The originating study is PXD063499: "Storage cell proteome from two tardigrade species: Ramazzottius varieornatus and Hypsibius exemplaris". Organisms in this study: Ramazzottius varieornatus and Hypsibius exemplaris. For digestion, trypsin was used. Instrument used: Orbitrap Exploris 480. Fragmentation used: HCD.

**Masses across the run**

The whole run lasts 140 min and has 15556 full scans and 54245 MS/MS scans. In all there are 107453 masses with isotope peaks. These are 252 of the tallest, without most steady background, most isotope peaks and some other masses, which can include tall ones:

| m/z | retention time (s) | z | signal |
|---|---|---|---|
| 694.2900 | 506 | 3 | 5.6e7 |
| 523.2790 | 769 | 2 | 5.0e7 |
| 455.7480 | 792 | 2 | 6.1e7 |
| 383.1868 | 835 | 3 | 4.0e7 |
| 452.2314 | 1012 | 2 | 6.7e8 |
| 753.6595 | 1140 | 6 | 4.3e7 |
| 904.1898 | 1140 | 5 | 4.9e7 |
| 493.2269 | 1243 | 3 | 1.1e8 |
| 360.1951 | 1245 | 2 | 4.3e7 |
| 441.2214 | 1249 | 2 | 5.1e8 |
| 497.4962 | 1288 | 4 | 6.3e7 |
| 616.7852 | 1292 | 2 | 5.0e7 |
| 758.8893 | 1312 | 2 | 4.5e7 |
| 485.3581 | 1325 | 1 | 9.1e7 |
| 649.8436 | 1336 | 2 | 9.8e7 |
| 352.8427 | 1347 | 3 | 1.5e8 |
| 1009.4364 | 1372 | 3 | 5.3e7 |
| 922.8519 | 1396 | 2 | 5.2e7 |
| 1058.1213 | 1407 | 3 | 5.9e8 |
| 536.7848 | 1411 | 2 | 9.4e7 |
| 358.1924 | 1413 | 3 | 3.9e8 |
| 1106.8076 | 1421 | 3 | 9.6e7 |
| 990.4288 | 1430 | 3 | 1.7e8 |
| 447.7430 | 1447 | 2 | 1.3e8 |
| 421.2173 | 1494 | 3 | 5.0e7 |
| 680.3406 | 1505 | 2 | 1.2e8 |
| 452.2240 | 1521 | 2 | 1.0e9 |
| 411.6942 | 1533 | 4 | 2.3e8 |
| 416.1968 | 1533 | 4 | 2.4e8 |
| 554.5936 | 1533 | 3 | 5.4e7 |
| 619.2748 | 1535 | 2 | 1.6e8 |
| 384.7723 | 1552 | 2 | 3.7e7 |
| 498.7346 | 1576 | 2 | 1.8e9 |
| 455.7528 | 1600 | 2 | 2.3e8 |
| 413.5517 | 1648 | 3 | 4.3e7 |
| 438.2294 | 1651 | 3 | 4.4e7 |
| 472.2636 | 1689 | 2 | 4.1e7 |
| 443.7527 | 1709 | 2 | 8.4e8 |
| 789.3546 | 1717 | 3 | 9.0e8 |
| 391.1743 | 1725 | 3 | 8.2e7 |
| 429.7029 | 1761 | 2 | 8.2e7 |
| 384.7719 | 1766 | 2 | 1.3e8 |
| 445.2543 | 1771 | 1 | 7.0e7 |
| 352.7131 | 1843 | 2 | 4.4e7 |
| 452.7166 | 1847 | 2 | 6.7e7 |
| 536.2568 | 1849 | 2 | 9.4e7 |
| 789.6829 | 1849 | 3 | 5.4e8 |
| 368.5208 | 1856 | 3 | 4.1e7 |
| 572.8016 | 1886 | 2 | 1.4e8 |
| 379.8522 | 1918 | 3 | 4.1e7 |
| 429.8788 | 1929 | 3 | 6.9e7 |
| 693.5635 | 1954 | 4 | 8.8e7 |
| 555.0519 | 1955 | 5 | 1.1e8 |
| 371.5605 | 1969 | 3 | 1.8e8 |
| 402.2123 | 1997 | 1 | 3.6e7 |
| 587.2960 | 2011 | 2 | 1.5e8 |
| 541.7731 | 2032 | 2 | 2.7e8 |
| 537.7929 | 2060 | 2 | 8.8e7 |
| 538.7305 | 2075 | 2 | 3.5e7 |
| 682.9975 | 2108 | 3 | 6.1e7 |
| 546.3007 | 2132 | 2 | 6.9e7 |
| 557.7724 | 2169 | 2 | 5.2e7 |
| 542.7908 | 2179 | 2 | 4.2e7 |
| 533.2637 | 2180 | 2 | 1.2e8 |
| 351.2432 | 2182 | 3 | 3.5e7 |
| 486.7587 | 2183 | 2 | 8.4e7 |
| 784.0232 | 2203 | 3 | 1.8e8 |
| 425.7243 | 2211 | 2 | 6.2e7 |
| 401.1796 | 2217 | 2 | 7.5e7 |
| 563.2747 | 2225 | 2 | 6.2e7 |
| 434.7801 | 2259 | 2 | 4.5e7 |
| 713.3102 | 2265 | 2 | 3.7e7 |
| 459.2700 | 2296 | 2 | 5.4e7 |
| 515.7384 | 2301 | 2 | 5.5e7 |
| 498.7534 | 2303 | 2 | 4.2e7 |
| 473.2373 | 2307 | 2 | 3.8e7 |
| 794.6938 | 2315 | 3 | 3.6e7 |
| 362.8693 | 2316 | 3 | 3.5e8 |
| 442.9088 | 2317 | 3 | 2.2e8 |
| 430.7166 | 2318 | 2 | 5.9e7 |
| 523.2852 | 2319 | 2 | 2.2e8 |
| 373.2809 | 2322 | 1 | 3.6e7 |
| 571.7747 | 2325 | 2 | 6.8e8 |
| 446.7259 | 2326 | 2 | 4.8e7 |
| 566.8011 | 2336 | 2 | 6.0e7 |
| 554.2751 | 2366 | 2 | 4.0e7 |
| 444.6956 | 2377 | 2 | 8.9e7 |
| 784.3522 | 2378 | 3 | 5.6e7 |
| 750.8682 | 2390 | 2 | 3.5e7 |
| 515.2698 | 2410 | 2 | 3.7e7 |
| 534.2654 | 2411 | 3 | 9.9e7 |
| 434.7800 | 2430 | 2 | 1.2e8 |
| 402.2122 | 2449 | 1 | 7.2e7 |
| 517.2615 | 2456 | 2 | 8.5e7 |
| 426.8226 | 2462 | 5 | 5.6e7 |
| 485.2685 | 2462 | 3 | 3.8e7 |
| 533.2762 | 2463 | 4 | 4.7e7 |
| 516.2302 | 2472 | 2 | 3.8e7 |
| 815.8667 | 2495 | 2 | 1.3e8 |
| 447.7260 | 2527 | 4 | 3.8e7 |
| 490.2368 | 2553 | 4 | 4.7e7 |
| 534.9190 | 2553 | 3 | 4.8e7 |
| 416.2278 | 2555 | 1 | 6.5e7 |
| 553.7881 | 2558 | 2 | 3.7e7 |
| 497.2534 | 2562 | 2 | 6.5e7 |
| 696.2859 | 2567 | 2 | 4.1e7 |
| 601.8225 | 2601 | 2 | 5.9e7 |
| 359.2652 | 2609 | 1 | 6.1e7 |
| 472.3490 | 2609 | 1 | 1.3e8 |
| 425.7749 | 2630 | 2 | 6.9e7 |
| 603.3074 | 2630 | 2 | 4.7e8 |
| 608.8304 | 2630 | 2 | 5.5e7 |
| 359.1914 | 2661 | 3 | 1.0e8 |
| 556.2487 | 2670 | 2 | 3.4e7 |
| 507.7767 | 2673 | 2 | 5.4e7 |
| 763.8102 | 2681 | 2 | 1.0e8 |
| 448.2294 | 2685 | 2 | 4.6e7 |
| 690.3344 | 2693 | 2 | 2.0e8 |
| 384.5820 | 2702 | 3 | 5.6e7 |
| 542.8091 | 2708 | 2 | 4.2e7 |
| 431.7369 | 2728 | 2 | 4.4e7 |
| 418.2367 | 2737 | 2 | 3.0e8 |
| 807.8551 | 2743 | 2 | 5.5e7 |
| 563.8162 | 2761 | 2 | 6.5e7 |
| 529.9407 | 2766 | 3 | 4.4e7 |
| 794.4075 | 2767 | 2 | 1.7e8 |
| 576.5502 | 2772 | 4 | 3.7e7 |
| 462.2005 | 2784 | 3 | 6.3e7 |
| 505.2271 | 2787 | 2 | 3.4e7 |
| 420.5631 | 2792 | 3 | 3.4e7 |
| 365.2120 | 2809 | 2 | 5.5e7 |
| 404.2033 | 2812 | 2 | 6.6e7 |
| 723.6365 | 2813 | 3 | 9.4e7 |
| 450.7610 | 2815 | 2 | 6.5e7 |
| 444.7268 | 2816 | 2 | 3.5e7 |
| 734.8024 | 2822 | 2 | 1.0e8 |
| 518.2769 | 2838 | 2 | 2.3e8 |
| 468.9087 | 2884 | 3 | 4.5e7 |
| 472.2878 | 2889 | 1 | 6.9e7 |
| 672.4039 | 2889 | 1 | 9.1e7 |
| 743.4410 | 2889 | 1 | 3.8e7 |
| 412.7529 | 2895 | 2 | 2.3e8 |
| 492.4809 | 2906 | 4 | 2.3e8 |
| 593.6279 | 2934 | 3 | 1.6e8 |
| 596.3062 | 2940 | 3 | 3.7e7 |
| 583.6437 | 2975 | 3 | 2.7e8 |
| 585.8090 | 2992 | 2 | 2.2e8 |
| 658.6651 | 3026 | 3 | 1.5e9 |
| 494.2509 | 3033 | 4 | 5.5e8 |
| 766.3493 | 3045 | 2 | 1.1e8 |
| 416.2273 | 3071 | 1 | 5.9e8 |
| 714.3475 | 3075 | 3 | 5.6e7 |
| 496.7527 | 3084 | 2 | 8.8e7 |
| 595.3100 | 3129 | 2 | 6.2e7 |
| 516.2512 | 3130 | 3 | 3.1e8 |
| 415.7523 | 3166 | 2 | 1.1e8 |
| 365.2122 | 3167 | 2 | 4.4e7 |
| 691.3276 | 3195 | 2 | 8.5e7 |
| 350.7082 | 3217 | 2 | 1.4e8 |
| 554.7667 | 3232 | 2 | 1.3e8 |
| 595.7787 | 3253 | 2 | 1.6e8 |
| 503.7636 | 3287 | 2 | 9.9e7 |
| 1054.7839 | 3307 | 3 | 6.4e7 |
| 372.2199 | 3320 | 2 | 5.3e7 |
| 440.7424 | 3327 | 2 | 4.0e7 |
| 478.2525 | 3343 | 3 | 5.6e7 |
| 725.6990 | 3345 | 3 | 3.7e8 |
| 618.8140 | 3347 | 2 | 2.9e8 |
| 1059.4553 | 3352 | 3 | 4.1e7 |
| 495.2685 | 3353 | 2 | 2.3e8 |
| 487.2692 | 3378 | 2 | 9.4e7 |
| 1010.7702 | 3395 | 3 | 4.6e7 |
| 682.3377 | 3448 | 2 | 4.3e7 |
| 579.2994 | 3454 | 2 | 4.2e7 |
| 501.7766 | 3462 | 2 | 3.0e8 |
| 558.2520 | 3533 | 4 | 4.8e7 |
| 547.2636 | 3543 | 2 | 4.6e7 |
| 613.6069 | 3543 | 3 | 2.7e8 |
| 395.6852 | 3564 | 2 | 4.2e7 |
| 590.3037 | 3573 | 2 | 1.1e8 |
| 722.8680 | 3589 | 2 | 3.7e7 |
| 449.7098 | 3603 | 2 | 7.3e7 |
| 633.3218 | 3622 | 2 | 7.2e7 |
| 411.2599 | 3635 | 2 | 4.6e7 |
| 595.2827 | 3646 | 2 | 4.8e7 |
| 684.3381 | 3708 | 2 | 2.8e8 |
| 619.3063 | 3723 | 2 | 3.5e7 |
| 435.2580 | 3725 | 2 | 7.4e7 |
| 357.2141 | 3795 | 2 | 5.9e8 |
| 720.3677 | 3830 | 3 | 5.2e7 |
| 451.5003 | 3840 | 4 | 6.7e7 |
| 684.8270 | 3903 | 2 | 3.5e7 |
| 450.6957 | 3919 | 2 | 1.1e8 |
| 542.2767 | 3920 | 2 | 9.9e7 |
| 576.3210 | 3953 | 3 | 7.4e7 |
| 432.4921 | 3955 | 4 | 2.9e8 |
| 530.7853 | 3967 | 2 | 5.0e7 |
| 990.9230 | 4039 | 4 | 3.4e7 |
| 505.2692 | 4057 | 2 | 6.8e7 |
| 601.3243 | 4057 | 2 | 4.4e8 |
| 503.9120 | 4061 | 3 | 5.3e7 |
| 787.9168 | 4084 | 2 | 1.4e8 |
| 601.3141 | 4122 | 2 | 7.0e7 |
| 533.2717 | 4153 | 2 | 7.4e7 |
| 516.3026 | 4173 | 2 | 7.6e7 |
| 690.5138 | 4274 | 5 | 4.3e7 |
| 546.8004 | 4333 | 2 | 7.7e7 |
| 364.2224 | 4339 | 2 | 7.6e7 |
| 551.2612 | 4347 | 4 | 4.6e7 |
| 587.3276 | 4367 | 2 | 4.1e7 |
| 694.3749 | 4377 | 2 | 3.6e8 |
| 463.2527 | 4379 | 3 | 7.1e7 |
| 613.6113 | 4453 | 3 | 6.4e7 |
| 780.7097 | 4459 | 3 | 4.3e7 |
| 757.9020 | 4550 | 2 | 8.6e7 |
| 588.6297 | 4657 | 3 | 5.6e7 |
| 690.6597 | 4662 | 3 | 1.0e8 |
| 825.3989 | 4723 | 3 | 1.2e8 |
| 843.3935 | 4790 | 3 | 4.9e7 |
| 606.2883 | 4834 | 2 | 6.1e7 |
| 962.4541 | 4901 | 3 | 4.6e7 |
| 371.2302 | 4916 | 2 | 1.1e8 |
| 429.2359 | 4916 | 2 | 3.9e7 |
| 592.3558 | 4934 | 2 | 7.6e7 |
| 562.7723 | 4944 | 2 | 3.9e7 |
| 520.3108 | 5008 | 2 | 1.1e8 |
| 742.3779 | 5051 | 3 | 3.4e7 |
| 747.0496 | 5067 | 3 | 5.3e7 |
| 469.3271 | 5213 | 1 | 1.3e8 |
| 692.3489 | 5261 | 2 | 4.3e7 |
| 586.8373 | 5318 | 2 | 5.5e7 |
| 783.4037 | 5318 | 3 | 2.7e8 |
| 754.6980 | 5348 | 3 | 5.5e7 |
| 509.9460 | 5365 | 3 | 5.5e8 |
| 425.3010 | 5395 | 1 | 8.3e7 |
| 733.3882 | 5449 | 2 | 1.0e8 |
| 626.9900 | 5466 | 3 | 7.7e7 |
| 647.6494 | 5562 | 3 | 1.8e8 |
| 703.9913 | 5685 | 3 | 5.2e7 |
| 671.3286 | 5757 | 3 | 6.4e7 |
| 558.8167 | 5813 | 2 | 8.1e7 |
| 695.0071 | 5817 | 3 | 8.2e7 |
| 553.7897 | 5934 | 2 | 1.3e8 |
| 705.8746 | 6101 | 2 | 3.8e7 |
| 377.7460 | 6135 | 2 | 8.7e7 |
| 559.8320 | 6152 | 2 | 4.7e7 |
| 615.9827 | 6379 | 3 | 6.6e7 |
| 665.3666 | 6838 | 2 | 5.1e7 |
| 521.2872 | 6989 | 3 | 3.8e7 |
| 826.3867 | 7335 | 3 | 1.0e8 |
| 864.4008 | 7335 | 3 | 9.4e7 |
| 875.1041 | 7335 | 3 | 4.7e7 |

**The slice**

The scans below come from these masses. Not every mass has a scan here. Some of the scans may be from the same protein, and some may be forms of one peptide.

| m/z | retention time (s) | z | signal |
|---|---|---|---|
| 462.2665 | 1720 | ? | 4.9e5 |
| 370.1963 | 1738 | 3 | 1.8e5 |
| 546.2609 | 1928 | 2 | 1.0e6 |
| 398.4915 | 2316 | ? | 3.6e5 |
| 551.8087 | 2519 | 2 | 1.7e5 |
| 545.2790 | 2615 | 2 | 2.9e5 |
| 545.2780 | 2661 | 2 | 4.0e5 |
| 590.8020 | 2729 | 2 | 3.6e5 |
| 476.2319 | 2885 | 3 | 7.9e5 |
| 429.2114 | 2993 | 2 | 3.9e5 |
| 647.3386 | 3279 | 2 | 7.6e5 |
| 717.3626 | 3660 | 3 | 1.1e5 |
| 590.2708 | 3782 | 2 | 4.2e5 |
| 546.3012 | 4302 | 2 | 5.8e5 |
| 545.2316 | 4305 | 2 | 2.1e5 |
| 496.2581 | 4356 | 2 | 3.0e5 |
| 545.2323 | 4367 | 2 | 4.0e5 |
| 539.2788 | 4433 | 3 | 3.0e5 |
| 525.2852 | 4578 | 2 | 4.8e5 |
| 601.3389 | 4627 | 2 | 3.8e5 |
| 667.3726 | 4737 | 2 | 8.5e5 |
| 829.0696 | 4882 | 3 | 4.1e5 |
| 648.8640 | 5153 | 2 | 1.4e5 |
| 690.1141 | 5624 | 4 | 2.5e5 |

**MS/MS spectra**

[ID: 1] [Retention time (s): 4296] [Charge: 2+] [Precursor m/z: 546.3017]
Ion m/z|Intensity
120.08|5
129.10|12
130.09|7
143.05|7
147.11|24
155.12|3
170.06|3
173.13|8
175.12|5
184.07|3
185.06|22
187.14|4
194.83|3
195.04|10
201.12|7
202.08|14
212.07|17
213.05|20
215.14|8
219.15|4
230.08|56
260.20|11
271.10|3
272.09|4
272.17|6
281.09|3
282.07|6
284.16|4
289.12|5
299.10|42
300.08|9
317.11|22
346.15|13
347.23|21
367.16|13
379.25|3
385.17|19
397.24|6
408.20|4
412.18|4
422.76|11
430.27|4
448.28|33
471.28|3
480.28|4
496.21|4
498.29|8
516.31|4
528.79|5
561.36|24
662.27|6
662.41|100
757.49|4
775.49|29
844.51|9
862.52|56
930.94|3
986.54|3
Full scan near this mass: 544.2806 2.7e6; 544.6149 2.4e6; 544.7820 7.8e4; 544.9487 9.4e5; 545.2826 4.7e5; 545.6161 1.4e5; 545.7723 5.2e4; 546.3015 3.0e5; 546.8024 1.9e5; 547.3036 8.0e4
Candidate: DNSLTLTSLK
Estimated confidence: 99%
From: Apple domain-containing protein (RvY_12231-1, A0A1D1VIR9)
Assignments: 147.11 [y1], 260.20 [y2], 347.23 [y3], 448.28 [y4], 561.36 [y5], 662.41 [y6], 775.49 [y7], 862.52 [y8], 230.08 [b2], 317.11 [b3], 129.10 [y1-H2O], 130.09 [y1-NH3], 430.27 [y4-H2O], 757.49 [y7-H2O], 379.25 [y7-H2O^2+], 844.51 [y8-H2O], 422.76 [y8-H2O^2+], 212.07 [b2-H2O], 213.05 [b2-NH3], 299.10 [b3-H2O], 300.08 [b3-NH3], 412.18 [b4-H2O], 202.08 [a2], 289.12 [a3], 173.13 [int. SL-CO], 187.14 [int. LT-CO], 201.12 [int. SL], 215.14 [int. LT]

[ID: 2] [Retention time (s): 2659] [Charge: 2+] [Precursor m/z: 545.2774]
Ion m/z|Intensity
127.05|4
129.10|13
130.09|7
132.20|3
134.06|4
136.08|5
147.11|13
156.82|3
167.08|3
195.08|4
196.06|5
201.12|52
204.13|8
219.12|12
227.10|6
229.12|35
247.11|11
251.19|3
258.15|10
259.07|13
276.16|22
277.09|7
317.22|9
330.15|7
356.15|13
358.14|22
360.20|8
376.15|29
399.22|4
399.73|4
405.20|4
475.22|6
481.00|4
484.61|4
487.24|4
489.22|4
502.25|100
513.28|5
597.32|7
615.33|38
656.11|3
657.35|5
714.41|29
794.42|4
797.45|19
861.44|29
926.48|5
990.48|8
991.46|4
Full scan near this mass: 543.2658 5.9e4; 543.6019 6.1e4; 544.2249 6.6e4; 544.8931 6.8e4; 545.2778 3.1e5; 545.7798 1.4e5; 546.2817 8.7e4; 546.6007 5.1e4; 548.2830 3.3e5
Candidate: VEM[Oxidation]VLPEEK
Estimated confidence: 99%
From: Apple domain-containing protein (RvY_12231-1, A0A1D1VIR9)
Assignments: 147.11 [y1], 276.16 [y2], 405.20 [y3], 502.25 [y4], 615.33 [y5], 714.41 [y6], 861.44 [y7], 990.48 [y8], 229.12 [b2], 376.15 [b3], 475.22 [b4], 129.10 [y1-H2O], 130.09 [y1-NH3], 258.15 [y2-H2O], 597.32 [y5-H2O], 926.48 [y8-CH4SO], 358.14 [b3-H2O], 201.12 [a2], 513.28 [p-CH4SO^2+], 219.12 [int. M[Oxidation]V-CO], 227.10 [int. PE], 247.11 [int. M[Oxidation]V], 259.07 [int. EM[Oxidation]-H2O], 277.09 [int. EM[Oxidation]], 356.15 [int. PEE], 360.20 [int. M[Oxidation]VL]

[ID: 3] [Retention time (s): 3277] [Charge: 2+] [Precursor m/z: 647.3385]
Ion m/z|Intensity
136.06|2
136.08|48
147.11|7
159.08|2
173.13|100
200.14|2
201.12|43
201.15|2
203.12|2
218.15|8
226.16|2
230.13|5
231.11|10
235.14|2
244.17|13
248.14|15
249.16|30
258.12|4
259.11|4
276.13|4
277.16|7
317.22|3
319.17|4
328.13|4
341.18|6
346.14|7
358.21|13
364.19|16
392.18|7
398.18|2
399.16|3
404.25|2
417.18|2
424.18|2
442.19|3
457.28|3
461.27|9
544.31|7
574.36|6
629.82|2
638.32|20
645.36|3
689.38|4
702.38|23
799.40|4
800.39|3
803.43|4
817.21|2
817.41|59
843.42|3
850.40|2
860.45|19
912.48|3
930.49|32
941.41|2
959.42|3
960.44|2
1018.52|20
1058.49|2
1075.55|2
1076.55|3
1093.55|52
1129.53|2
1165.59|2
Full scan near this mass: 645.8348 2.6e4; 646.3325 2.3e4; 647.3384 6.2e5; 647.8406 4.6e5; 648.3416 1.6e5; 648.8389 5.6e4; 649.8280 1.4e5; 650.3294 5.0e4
Candidate: TVYLDGTSVNPK
Estimated confidence: 99%
From: Apple domain-containing protein (RvY_12231-1, A0A1D1VIR9)
Assignments: 147.11 [y1], 244.17 [y2], 358.21 [y3], 457.28 [y4], 544.31 [y5], 645.36 [y6], 702.38 [y7], 817.41 [y8], 930.49 [y9], 1093.55 [y10], 201.12 [b2], 364.19 [b3], 226.16 [y2-H2O], 341.18 [y3-NH3], 799.40 [y8-H2O], 800.39 [y8-NH3], 912.48 [y9-H2O], 173.13 [a2], 159.08 [int. GT], 249.16 [int. YL-CO], 277.16 [int. YL], 392.18 [int. YLD], 136.08 [immonium Y]

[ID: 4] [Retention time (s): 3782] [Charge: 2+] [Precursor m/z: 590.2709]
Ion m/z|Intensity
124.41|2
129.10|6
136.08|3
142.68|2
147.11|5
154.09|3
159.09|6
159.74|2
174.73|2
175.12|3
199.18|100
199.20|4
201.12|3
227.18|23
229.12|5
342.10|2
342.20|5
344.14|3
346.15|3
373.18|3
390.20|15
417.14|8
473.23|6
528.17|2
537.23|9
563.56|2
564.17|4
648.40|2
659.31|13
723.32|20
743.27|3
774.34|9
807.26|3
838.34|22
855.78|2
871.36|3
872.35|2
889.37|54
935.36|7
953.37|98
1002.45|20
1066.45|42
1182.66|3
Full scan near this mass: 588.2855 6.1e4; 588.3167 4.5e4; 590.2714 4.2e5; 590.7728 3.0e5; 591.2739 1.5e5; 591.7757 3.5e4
Candidate: ILDDWM[Oxidation]NEK
Estimated confidence: 99%
From: Aminotransferase class I/classII large domain-containing protein (RvY_08754, A0A1D1VCJ5)
Assignments: 147.11 [y1], 390.20 [y3], 537.23 [y4], 723.32 [y5], 838.34 [y6], 953.37 [y7], 1066.45 [y8], 227.18 [b2], 342.20 [b3], 129.10 [y1-H2O], 373.18 [y3-NH3], 473.23 [y4-CH4SO], 659.31 [y5-CH4SO], 774.34 [y6-CH4SO], 889.37 [y7-CH4SO], 935.36 [y7-H2O], 1002.45 [y8-CH4SO], 199.18 [a2], 201.12 [int. LD-CO], 229.12 [int. LD], 417.14 [int. DDW], 564.17 [int. DDWM[Oxidation]], 159.09 [immonium W]

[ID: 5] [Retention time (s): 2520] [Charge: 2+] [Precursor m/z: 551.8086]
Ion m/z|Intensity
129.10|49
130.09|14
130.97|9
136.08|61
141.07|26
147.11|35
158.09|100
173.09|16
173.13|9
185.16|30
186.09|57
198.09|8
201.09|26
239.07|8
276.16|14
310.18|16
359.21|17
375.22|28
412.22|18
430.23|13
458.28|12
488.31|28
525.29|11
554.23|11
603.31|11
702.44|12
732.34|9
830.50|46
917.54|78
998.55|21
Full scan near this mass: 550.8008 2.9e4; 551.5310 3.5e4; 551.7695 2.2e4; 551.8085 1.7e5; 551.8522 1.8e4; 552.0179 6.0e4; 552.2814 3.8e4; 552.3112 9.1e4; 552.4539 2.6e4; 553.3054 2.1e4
Candidate: NASGATIIVEK
Estimated confidence: 99%
From: UDP-glucose 6-dehydrogenase (RvY_11090-1, A0A1D1VHE9)
Assignments: 147.11 [y1], 276.16 [y2], 375.22 [y3], 488.31 [y4], 702.44 [y6], 830.50 [y8], 917.54 [y9], 186.09 [b2], 129.10 [y1-H2O], 130.09 [y1-NH3], 158.09 [a2], 173.09 [int. AT]

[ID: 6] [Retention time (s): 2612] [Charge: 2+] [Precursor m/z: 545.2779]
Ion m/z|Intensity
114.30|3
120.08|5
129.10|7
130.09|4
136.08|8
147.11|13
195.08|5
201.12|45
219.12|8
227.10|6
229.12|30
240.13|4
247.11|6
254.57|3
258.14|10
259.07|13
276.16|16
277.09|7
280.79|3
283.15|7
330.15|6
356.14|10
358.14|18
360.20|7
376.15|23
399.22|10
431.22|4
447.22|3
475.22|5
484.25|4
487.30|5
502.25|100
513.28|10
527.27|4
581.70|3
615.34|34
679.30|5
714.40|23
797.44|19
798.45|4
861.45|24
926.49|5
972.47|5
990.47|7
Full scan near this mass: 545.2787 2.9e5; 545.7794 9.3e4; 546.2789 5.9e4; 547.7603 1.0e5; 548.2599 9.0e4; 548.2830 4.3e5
Same precursor as scan 2. Shared peaks include that scan's b4, y1, y2, y4, y5, y6, y7 and y8.
Candidate: VEM[Oxidation]VLPEEK
Estimated confidence: 99%
From: Apple domain-containing protein (RvY_12231-1, A0A1D1VIR9)
Assignments: 147.11 [y1], 276.16 [y2], 502.25 [y4], 615.34 [y5], 714.40 [y6], 861.45 [y7], 431.22 [y7^2+], 990.47 [y8], 229.12 [b2], 376.15 [b3], 475.22 [b4], 129.10 [y1-H2O], 130.09 [y1-NH3], 258.14 [y2-H2O], 484.25 [y4-H2O], 797.44 [y7-CH4SO], 399.22 [y7-CH4SO^2+], 926.49 [y8-CH4SO], 972.47 [y8-H2O], 358.14 [b3-H2O], 201.12 [a2], 513.28 [p-CH4SO^2+], 219.12 [int. M[Oxidation]V-CO], 227.10 [int. PE], 247.11 [int. M[Oxidation]V], 259.07 [int. EM[Oxidation]-H2O], 277.09 [int. EM[Oxidation]], 356.14 [int. PEE], 360.20 [int. M[Oxidation]VL]

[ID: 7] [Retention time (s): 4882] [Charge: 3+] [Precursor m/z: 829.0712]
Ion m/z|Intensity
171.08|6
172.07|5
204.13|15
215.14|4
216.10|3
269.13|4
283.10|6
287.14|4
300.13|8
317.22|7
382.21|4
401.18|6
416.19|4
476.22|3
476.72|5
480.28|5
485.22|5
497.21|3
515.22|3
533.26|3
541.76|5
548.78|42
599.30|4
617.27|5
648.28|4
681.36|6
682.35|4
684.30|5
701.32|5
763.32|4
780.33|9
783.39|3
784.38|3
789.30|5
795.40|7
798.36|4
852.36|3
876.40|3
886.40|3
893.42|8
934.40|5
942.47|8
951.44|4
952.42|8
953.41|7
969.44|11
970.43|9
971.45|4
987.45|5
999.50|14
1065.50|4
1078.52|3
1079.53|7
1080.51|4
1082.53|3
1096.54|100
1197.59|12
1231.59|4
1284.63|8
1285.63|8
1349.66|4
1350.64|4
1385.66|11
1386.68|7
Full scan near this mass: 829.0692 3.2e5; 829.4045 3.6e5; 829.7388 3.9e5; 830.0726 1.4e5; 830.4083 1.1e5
Candidate: GNQTNSVNATITSTPGFNSNYLGK
Estimated confidence: 99%
From: MARVEL domain-containing protein (RvY_06625-1, A0A1D1V5G3)
Assignments: 204.13 [y2], 317.22 [y3], 480.28 [y4], 681.36 [y6], 795.40 [y7], 942.47 [y8], 999.50 [y9], 1096.54 [y10], 548.78 [y10^2+], 1197.59 [y11], 599.30 [y11^2+], 1284.63 [y12], 1385.66 [y13], 172.07 [b2], 300.13 [b3], 401.18 [b4], 515.22 [b5], 701.32 [b7], 886.40 [b9], 987.45 [b10], 1079.53 [y10-NH3], 283.10 [b3-NH3], 497.21 [b5-H2O], 684.30 [b7-NH3], 969.44 [b10-H2O], 970.43 [b10-NH3], 1082.53 [b11-H2O], 215.14 [int. TI], 216.10 [int. TN], 269.13 [int. NAT-H2O], 287.14 [int. NAT], 416.19 [int. PGFN], 617.27 [int. PGFNSN], 1285.63 [y12 isotope]

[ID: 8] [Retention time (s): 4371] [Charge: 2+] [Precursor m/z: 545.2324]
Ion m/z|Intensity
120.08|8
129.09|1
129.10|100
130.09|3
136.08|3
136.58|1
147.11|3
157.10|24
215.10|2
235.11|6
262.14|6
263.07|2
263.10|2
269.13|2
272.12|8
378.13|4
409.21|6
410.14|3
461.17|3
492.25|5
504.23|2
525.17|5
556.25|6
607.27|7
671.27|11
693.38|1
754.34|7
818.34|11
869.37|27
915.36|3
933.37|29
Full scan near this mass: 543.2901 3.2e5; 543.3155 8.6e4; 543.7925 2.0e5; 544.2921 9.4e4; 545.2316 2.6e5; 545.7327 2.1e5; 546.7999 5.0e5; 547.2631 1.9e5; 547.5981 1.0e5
Candidate: GVDFDM[Oxidation]FDK
Estimated confidence: 99%
From: Glutathione peroxidase (RvY_07802, A0A1D1VBT7)
Assignments: 147.11 [y1], 262.14 [y2], 409.21 [y3], 556.25 [y4], 671.27 [y5], 818.34 [y6], 933.37 [y7], 157.10 [b2], 272.12 [b3], 130.09 [y1-NH3], 492.25 [y4-CH4SO], 607.27 [y5-CH4SO], 754.34 [y6-CH4SO], 869.37 [y7-CH4SO], 915.36 [y7-H2O], 129.10 [a2], 215.10 [int. VD], 235.11 [int. DF-CO], 263.07 [int. DM[Oxidation]], 263.10 [int. DF], 378.13 [int. DFD], 410.14 [int. FDM[Oxidation]], 525.17 [int. DFDM[Oxidation]], 120.08 [immonium F]

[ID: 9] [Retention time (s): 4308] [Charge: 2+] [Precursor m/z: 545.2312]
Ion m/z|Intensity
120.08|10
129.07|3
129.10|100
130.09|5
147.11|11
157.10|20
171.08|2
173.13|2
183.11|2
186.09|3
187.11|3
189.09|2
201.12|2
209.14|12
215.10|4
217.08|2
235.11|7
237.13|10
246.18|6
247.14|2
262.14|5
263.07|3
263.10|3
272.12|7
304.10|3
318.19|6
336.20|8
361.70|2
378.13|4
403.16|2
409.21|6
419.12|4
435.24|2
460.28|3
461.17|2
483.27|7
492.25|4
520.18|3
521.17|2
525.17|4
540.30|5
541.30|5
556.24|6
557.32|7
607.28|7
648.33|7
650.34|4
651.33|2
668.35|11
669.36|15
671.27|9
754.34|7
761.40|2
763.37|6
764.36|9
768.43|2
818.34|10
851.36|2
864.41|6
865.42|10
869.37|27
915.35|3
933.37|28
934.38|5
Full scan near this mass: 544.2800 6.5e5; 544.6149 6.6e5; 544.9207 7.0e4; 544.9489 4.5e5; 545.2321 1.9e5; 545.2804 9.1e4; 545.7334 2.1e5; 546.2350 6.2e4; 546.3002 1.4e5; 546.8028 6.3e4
Same precursor as scan 8. Shared peaks include scan 8's b3, y1, y2, y3, y4, y5, y6 and y7.
Candidate: GVDFDM[Oxidation]FDK
Estimated confidence: 99%
From: Glutathione peroxidase (RvY_07802, A0A1D1VBT7)
Assignments: 147.11 [y1], 262.14 [y2], 409.21 [y3], 556.24 [y4], 671.27 [y5], 818.34 [y6], 933.37 [y7], 157.10 [b2], 272.12 [b3], 130.09 [y1-NH3], 492.25 [y4-CH4SO], 607.28 [y5-CH4SO], 754.34 [y6-CH4SO], 869.37 [y7-CH4SO], 915.35 [y7-H2O], 129.10 [a2], 187.11 [int. VD-CO], 215.10 [int. VD], 235.11 [int. DF-CO], 263.07 [int. DM[Oxidation]], 263.10 [int. DF], 378.13 [int. DFD], 525.17 [int. DFDM[Oxidation]], 120.08 [immonium F]
Looks chimeric with: HVVFGQVTDGMDVVK, charge 3, m/z 544.28; its peaks: 237.13 [b2], 246.18 [y2], 336.20 [b3], 460.28 [y4], 483.27 [b4], 648.33 [y6], 668.35 [b6], 763.37 [y7], 864.41 [y8]

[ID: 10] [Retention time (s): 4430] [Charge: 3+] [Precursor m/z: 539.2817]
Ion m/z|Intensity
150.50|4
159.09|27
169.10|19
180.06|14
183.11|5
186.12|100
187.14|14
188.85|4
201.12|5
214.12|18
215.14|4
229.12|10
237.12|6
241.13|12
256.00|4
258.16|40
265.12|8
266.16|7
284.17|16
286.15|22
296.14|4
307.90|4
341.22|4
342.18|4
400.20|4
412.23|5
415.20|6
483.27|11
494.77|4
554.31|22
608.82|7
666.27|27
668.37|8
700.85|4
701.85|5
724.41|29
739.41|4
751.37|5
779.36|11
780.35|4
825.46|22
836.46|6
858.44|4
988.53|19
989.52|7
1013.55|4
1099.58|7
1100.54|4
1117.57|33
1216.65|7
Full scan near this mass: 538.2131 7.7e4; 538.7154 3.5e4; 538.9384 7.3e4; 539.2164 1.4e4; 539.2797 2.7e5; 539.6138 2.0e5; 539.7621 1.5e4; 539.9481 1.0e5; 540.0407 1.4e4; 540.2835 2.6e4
Candidate: NVWVEYTGLAAQHK
Estimated confidence: 99%
From: Aminotransferase class I/classII large domain-containing protein (RvY_08754, A0A1D1VCJ5)
Assignments: 284.17 [y2], 412.23 [y3], 483.27 [y4], 554.31 [y5], 724.41 [y7], 825.46 [y8], 988.53 [y9], 494.77 [y9^2+], 1117.57 [y10], 1216.65 [y11], 608.82 [y11^2+], 701.85 [y12^2+], 214.12 [b2], 400.20 [b3], 266.16 [y2-H2O], 1100.54 [y10-NH3], 186.12 [a2], 201.12 [int. VE-CO], 229.12 [int. VE], 237.12 [int. YT-CO], 258.16 [int. VW-CO], 265.12 [int. YT], 286.15 [int. VW], 415.20 [int. WVE], 159.09 [immonium W]

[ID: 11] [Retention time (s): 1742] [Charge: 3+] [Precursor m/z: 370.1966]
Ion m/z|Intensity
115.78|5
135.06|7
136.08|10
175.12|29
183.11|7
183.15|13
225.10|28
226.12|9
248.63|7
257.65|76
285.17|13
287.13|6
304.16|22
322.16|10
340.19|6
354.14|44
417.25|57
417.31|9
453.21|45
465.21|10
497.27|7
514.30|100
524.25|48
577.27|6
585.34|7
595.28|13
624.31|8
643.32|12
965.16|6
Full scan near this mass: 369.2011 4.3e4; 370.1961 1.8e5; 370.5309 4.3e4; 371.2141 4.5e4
Candidate: SHEVAAPLER
Estimated confidence: 99%
From: Major facilitator superfamily (MFS) profile domain-containing protein (RvY_01104-1, A0A1D1UFI0)
Assignments: 175.12 [y1], 304.16 [y2], 417.25 [y3], 514.30 [y4], 257.65 [y4^2+], 585.34 [y5], 225.10 [b2], 354.14 [b3], 453.21 [b4], 524.25 [b5], 595.28 [b6], 287.13 [y2-NH3], 497.27 [y4-NH3], 577.27 [b6-H2O], 340.19 [int. PLE]

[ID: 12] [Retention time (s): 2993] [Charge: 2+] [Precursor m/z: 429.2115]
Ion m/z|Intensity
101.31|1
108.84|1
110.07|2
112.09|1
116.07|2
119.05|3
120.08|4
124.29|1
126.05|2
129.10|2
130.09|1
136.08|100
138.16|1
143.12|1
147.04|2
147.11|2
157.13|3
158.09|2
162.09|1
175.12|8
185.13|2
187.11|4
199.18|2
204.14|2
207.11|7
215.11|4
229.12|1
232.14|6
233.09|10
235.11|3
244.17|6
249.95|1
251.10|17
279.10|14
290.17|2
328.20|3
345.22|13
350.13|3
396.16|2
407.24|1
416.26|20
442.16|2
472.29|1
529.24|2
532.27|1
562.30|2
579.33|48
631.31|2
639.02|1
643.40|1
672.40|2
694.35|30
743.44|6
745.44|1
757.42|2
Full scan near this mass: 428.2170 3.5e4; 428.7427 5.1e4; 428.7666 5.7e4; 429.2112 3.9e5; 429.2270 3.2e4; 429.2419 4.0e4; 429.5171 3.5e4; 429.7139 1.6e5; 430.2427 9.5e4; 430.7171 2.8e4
Candidate: YDYALGR
Estimated confidence: 99%
From: Apple domain-containing protein (RvY_12231-1, A0A1D1VIR9)
Assignments: 175.12 [y1], 232.14 [y2], 345.22 [y3], 416.26 [y4], 579.33 [y5], 290.17 [y5^2+], 694.35 [y6], 279.10 [b2], 442.16 [b3], 158.09 [y1-NH3], 215.11 [y2-NH3], 328.20 [y3-NH3], 562.30 [y5-NH3], 251.10 [a2], 157.13 [int. AL-CO], 185.13 [int. AL], 207.11 [int. YA-CO], 235.11 [int. YA], 350.13 [int. DYA], 112.09 [immonium R-NH3], 136.08 [immonium Y]

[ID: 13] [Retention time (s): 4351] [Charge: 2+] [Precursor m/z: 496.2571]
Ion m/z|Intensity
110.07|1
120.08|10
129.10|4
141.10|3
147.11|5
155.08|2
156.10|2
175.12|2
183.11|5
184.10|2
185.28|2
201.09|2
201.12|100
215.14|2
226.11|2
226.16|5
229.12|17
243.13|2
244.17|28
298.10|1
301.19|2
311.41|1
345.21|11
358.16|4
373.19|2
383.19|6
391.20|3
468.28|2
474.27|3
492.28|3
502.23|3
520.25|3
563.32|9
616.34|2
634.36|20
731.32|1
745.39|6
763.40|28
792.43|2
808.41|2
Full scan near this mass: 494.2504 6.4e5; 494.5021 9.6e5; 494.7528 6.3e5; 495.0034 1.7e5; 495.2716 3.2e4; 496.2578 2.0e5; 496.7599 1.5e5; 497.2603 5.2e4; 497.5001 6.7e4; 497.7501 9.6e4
Candidate: DLEAAFTPK
Estimated confidence: 99%
From: Aminotransferase class I/classII large domain-containing protein (RvY_08754, A0A1D1VCJ5)
Assignments: 147.11 [y1], 244.17 [y2], 345.21 [y3], 492.28 [y4], 563.32 [y5], 634.36 [y6], 763.40 [y7], 229.12 [b2], 358.16 [b3], 129.10 [y1-H2O], 226.16 [y2-H2O], 474.27 [y4-H2O], 616.34 [y6-H2O], 745.39 [y7-H2O], 201.12 [a2], 201.09 [int. EA], 215.14 [int. LE-CO], 243.13 [int. LE], 391.20 [int. AAFT], 120.08 [immonium F]

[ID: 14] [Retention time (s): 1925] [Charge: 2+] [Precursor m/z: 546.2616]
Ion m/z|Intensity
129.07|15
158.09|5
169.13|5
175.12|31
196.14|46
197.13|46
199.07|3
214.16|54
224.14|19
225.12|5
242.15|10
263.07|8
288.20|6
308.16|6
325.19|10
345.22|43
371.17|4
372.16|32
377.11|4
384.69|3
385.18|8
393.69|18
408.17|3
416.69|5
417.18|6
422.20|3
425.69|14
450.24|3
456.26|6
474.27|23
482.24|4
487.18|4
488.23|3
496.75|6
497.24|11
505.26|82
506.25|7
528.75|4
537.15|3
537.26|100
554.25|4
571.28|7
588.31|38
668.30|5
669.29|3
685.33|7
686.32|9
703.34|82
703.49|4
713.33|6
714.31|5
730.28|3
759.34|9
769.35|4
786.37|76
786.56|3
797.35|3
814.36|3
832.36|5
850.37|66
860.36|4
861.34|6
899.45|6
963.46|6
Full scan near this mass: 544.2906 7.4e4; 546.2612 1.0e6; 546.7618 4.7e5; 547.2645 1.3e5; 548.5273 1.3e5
Candidate: QIM[Oxidation]DNEGLR
Estimated confidence: 99%
From: MARVEL domain-containing protein (RvY_06625-1, A0A1D1V5G3)
Assignments: 175.12 [y1], 288.20 [y2], 345.22 [y3], 474.27 [y4], 588.31 [y5], 703.34 [y6], 850.37 [y7], 425.69 [y7^2+], 963.46 [y8], 482.24 [y8^2+], 242.15 [b2], 158.09 [y1-NH3], 456.26 [y4-H2O], 571.28 [y5-NH3], 685.33 [y6-H2O], 686.32 [y6-NH3], 786.37 [y7-CH4SO], 832.36 [y7-H2O], 393.69 [y7-CH4SO^2+], 416.69 [y7-H2O^2+], 417.18 [y7-NH3^2+], 224.14 [b2-H2O], 225.12 [b2-NH3], 325.19 [b3-CH4SO], 371.17 [b3-H2O], 372.16 [b3-NH3], 487.18 [b4-NH3], 554.25 [b5-CH4SO], 214.16 [a2], 537.26 [p-H2O^2+], 263.07 [int. M[Oxidation]D], 377.11 [int. M[Oxidation]DN]

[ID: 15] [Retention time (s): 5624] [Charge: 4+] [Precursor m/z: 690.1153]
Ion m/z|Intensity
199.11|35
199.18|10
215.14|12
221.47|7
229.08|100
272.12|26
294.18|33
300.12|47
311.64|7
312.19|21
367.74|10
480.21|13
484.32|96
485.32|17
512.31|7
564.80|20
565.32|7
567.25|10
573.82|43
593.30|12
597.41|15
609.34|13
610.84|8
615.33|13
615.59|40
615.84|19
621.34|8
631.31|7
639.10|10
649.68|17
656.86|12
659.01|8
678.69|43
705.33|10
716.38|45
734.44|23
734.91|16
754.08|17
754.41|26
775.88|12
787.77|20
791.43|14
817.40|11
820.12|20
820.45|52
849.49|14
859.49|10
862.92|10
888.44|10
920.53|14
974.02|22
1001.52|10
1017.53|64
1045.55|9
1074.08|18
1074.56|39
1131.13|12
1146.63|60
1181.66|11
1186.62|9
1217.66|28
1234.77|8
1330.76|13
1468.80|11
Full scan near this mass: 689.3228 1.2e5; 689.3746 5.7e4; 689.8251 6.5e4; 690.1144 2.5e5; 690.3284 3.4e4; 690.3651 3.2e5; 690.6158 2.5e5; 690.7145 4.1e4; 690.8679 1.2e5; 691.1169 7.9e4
Candidate: [Acetyl]-ADAPTILSGGDHLHLAPEADHIPIVR
Estimated confidence: 99%
From: Uncharacterized protein (RvY_12680, A0A1D1VQR5)
Assignments: 484.32 [y4], 597.41 [y5], 367.74 [y6^2+], 849.49 [y7], 920.53 [y8], 1146.63 [y10], 573.82 [y10^2+], 1217.66 [y11], 609.34 [y11^2+], 1330.76 [y12], 859.49 [y15^2+], 974.02 [y18^2+], 649.68 [y18^3+], 1017.53 [y19^2+], 678.69 [y19^3+], 1074.08 [y20^2+], 716.38 [y20^3+], 754.08 [y21^3+], 787.77 [y22^3+], 820.12 [y23^3+], 229.08 [b2], 300.12 [b3], 480.21 [b5-H2O], 593.30 [b6-H2O], 272.12 [a3], 199.11 [int. PT], 215.14 [int. TI], 294.18 [int. PTI-H2O], 312.19 [int. PTI], 512.31 [int. PTILS], 754.41 [y21^3+ isotope], 820.45 [y23^3+ isotope]

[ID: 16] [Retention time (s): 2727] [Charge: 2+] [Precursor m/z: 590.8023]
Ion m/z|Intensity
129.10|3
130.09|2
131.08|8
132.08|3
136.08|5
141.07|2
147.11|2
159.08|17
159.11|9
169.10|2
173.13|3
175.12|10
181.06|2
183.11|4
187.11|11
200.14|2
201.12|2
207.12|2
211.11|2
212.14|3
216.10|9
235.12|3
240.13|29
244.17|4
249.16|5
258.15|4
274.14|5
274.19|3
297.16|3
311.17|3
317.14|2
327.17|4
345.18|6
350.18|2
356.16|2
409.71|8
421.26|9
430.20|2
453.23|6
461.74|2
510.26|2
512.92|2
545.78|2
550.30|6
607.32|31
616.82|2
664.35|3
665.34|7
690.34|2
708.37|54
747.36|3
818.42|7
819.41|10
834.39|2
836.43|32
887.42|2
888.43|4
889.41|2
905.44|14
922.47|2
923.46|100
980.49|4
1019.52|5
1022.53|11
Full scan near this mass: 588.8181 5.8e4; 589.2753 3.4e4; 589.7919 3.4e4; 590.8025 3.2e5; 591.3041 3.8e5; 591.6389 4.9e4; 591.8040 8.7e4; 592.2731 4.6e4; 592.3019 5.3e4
Candidate: ASVSQTGEFVR
Estimated confidence: 99%
From: Uncharacterized protein (RvY_12680, A0A1D1VQR5)
Assignments: 175.12 [y1], 274.19 [y2], 421.26 [y3], 550.30 [y4], 607.32 [y5], 708.37 [y6], 836.43 [y7], 923.46 [y8], 1022.53 [y9], 159.08 [b2], 258.15 [b3], 345.18 [b4], 818.42 [y7-H2O], 819.41 [y7-NH3], 409.71 [y7-H2O^2+], 905.44 [y8-H2O], 453.23 [y8-H2O^2+], 141.07 [b2-H2O], 240.13 [b3-H2O], 327.17 [b4-H2O], 889.41 [b9-H2O], 131.08 [a2], 159.11 [int. SV-CO], 169.10 [int. SV-H2O], 187.11 [int. SV], 216.10 [int. SQ], 274.14 [int. SVS], 317.14 [int. SQT]

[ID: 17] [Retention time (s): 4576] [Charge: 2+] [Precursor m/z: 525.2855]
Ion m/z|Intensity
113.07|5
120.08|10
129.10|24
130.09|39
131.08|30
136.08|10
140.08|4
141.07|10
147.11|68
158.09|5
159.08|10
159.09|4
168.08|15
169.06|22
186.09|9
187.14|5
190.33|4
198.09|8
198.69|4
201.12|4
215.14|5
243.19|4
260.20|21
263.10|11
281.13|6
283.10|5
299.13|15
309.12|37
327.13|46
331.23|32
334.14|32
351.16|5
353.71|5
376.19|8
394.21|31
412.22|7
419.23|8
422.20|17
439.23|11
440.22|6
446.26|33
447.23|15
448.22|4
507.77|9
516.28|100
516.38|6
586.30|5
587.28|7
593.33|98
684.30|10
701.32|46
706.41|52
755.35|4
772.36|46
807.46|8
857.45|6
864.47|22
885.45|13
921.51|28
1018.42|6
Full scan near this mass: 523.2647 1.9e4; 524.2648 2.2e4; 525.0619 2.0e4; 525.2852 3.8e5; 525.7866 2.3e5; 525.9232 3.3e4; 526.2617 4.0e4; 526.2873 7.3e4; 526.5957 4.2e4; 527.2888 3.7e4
Candidate: QGGTLFDAIK
Estimated confidence: 99%
From: Glutathione peroxidase (RvY_07802, A0A1D1VBT7)
Assignments: 147.11 [y1], 260.20 [y2], 331.23 [y3], 446.26 [y4], 593.33 [y5], 706.41 [y6], 353.71 [y6^2+], 807.46 [y7], 921.51 [y9], 186.09 [b2], 129.10 [y1-H2O], 130.09 [y1-NH3], 168.08 [b2-H2O], 169.06 [b2-NH3], 327.13 [b4-NH3], 439.23 [b5-H2O], 586.30 [b6-H2O], 587.28 [b6-NH3], 701.32 [b7-H2O], 772.36 [b8-H2O], 885.45 [b9-H2O], 158.09 [a2], 516.28 [p-H2O^2+], 131.08 [int. GT-CO], 141.07 [int. GT-H2O], 159.08 [int. GT], 187.14 [int. TL-CO], 215.14 [int. TL], 263.10 [int. FD], 334.14 [int. FDA], 376.19 [int. LFD], 419.23 [int. GTLF], 120.08 [immonium F]

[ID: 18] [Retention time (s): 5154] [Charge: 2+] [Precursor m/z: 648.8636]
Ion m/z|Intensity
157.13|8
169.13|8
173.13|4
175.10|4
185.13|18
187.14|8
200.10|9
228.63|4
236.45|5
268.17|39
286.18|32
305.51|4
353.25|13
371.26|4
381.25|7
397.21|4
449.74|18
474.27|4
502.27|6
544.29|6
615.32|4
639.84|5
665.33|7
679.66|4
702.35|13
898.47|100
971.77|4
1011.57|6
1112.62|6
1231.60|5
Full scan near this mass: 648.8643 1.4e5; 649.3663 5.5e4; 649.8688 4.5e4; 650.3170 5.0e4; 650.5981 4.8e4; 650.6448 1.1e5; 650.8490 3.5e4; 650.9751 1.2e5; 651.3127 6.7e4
Candidate: LATIPVSAFYSK
Estimated confidence: 99%
From: Aminotransferase class I/classII large domain-containing protein (RvY_08754, A0A1D1VCJ5)
Assignments: 397.21 [y3], 544.29 [y4], 615.32 [y5], 702.35 [y6], 898.47 [y8], 449.74 [y8^2+], 1011.57 [y9], 1112.62 [y10], 185.13 [b2], 286.18 [b3], 268.17 [b3-H2O], 381.25 [b4-H2O], 157.13 [a2], 502.27 [int. PVSAF], 665.33 [int. PVSAFY]

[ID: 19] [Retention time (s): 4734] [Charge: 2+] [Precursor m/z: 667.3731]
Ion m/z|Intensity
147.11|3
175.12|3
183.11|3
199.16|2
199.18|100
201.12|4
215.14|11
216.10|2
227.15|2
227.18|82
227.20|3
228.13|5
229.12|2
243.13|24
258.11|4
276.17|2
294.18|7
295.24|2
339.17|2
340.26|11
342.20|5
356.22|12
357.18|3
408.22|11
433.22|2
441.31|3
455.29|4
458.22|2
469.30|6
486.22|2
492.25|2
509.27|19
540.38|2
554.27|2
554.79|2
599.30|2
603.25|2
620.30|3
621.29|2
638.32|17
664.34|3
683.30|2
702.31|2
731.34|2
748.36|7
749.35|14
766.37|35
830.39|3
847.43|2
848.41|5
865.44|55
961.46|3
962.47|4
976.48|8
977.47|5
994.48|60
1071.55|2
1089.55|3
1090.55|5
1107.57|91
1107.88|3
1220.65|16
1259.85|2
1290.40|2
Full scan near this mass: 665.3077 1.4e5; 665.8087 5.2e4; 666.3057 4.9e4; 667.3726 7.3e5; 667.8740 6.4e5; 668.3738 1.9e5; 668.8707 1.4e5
Candidate: ILLEVQETNFK
Estimated confidence: 99%
From: Apple domain-containing protein (RvY_12231-1, A0A1D1VIR9)
Assignments: 147.11 [y1], 294.18 [y2], 408.22 [y3], 509.27 [y4], 638.32 [y5], 766.37 [y6], 865.44 [y7], 433.22 [y7^2+], 994.48 [y8], 1107.57 [y9], 1220.65 [y10], 227.18 [b2], 340.26 [b3], 469.30 [b4], 276.17 [y2-H2O], 492.25 [y4-NH3], 620.30 [y5-H2O], 621.29 [y5-NH3], 748.36 [y6-H2O], 749.35 [y6-NH3], 847.43 [y7-H2O], 976.48 [y8-H2O], 977.47 [y8-NH3], 1089.55 [y9-H2O], 1090.55 [y9-NH3], 199.18 [a2], 441.31 [a4], 201.12 [int. EV-CO], 215.14 [int. LE-CO], 216.10 [int. TN], 228.13 [int. VQ], 229.12 [int. EV], 243.13 [int. LE], 258.11 [int. QE], 339.17 [int. EVQ-H2O], 342.20 [int. LEV], 356.22 [int. LLE], 357.18 [int. EVQ], 455.29 [int. LLEV], 458.22 [int. VQET], 486.22 [int. EVQE]

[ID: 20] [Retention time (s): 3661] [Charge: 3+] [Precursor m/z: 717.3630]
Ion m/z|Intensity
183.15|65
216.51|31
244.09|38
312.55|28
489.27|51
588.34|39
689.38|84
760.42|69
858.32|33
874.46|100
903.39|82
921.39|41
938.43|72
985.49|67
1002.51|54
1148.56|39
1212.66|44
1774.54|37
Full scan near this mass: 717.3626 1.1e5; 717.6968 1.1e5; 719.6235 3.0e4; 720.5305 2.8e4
Candidate: QEEAHELTPLQNATVQDVK
Estimated confidence: 90%
From: Major facilitator superfamily (MFS) profile domain-containing protein (RvY_01104-1, A0A1D1UFI0)
Assignments: 489.27 [y4], 588.34 [y5], 689.38 [y6], 760.42 [y7], 874.46 [y8], 1002.51 [y9], 1212.66 [y11], 938.43 [b8], 1148.56 [b10], 985.49 [y9-NH3], 921.39 [b8-NH3], 244.09 [int. QD]

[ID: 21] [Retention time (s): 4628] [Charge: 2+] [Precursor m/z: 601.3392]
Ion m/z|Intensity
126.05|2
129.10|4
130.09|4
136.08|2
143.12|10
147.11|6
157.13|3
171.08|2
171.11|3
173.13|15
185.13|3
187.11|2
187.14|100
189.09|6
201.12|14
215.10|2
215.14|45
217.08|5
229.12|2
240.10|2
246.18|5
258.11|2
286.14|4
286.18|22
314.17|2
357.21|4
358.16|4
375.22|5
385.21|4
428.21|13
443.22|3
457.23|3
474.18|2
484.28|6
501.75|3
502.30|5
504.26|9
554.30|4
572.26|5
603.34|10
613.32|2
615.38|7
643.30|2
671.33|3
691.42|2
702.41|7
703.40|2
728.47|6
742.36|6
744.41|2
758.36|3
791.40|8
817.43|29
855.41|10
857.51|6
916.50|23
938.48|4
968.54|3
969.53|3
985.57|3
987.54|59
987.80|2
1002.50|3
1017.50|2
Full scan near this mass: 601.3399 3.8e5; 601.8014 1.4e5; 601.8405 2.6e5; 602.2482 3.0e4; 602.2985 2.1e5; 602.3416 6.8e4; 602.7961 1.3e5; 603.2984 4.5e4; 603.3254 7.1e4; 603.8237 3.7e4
Candidate: TLAVDVVEEVK
Estimated confidence: 99%
From: Major facilitator superfamily (MFS) profile domain-containing protein (RvY_01104-1, A0A1D1UFI0)
Assignments: 147.11 [y1], 246.18 [y2], 375.22 [y3], 504.26 [y4], 603.34 [y5], 817.43 [y7], 916.50 [y8], 987.54 [y9], 215.14 [b2], 286.18 [b3], 129.10 [y1-H2O], 130.09 [y1-NH3], 357.21 [y3-H2O], 969.53 [y9-H2O], 938.48 [b9-H2O], 187.14 [a2], 143.12 [int. AV-CO], 157.13 [int. LA-CO], 171.11 [int. AV], 185.13 [int. LA], 201.12 [int. VE-CO], 215.10 [int. VD], 229.12 [int. VE], 286.14 [int. AVD], 314.17 [int. VDV], 358.16 [int. VEE], 385.21 [int. AVDV], 443.22 [int. DVVE], 457.23 [int. VVEE]

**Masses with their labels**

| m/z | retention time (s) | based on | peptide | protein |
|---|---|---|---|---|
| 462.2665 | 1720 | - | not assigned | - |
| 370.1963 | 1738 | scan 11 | SHEVAAPLER | Major facilitator superfamily (MFS) profile domain-containing protein (A0A1D1UFI0) |
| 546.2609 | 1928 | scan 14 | QIM[Oxidation]DNEGLR | MARVEL domain-containing protein (A0A1D1V5G3) |
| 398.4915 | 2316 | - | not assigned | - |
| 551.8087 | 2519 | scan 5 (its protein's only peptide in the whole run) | NASGATIIVEK | UDP-glucose 6-dehydrogenase (A0A1D1VHE9) (rests on one peptide) |
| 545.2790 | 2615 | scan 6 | VEM[Oxidation]VLPEEK | Apple domain-containing protein (A0A1D1VIR9) |
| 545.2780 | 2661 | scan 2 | VEM[Oxidation]VLPEEK | Apple domain-containing protein (A0A1D1VIR9) |
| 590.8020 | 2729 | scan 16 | ASVSQTGEFVR | Uncharacterized protein (A0A1D1VQR5) |
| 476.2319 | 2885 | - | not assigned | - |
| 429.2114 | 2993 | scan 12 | YDYALGR | Apple domain-containing protein (A0A1D1VIR9) |
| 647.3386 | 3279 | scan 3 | TVYLDGTSVNPK | Apple domain-containing protein (A0A1D1VIR9) |
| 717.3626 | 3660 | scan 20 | QEEAHELTPLQNATVQDVK | Major facilitator superfamily (MFS) profile domain-containing protein (A0A1D1UFI0) |
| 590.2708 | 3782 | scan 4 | ILDDWM[Oxidation]NEK | Aminotransferase class I/classII large domain-containing protein (A0A1D1VCJ5) |
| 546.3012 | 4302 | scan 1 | DNSLTLTSLK | Apple domain-containing protein (A0A1D1VIR9) |
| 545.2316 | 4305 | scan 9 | GVDFDM[Oxidation]FDK | Glutathione peroxidase (A0A1D1VBT7) |
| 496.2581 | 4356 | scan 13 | DLEAAFTPK | Aminotransferase class I/classII large domain-containing protein (A0A1D1VCJ5) |
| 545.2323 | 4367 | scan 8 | GVDFDM[Oxidation]FDK | Glutathione peroxidase (A0A1D1VBT7) |
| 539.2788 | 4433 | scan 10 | NVWVEYTGLAAQHK | Aminotransferase class I/classII large domain-containing protein (A0A1D1VCJ5) |
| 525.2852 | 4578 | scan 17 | QGGTLFDAIK | Glutathione peroxidase (A0A1D1VBT7) |
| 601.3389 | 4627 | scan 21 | TLAVDVVEEVK | Major facilitator superfamily (MFS) profile domain-containing protein (A0A1D1UFI0) |
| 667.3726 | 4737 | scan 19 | ILLEVQETNFK | Apple domain-containing protein (A0A1D1VIR9) |
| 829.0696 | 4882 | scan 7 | GNQTNSVNATITSTPGFNSNYLGK | MARVEL domain-containing protein (A0A1D1V5G3) |
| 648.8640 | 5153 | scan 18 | LATIPVSAFYSK | Aminotransferase class I/classII large domain-containing protein (A0A1D1VCJ5) |
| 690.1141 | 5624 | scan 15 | [Acetyl]-ADAPTILSGGDHLHLAPEADHIPIVR | Uncharacterized protein (A0A1D1VQR5) |

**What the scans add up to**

- Scans 1, 2, 3, 6, 12 and 19: 5 peptides of Apple domain-containing protein (RvY_12231-1, A0A1D1VIR9). These scans cover residues 50-58, 76-82, 469-479, 811-822 and 830-839 of its 908 residues.
- Scans 4, 10, 13 and 18: 4 peptides of Aminotransferase class I/classII large domain-containing protein (RvY_08754, A0A1D1VCJ5). These scans cover residues 86-99, 237-245, 450-461 and 488-496 of its 497 residues.
- Scans 7 and 14: 2 peptides of MARVEL domain-containing protein (RvY_06625-1, A0A1D1V5G3). These scans cover residues 16-39 and 169-177 of its 208 residues.
- Scans 8, 9 and 17: 2 peptides of Glutathione peroxidase (RvY_07802, A0A1D1VBT7). These scans cover residues 147-155 and 174-183 of its 218 residues.
- Scans 11, 20 and 21: 3 peptides of Major facilitator superfamily (MFS) profile domain-containing protein (RvY_01104-1, A0A1D1UFI0). These scans cover residues 27-45, 235-245 and 330-339 of its 608 residues.
- Scans 15 and 16: 2 peptides of Uncharacterized protein (RvY_12680, A0A1D1VQR5). These scans cover residues 2-27 and 34-44 of its 130 residues.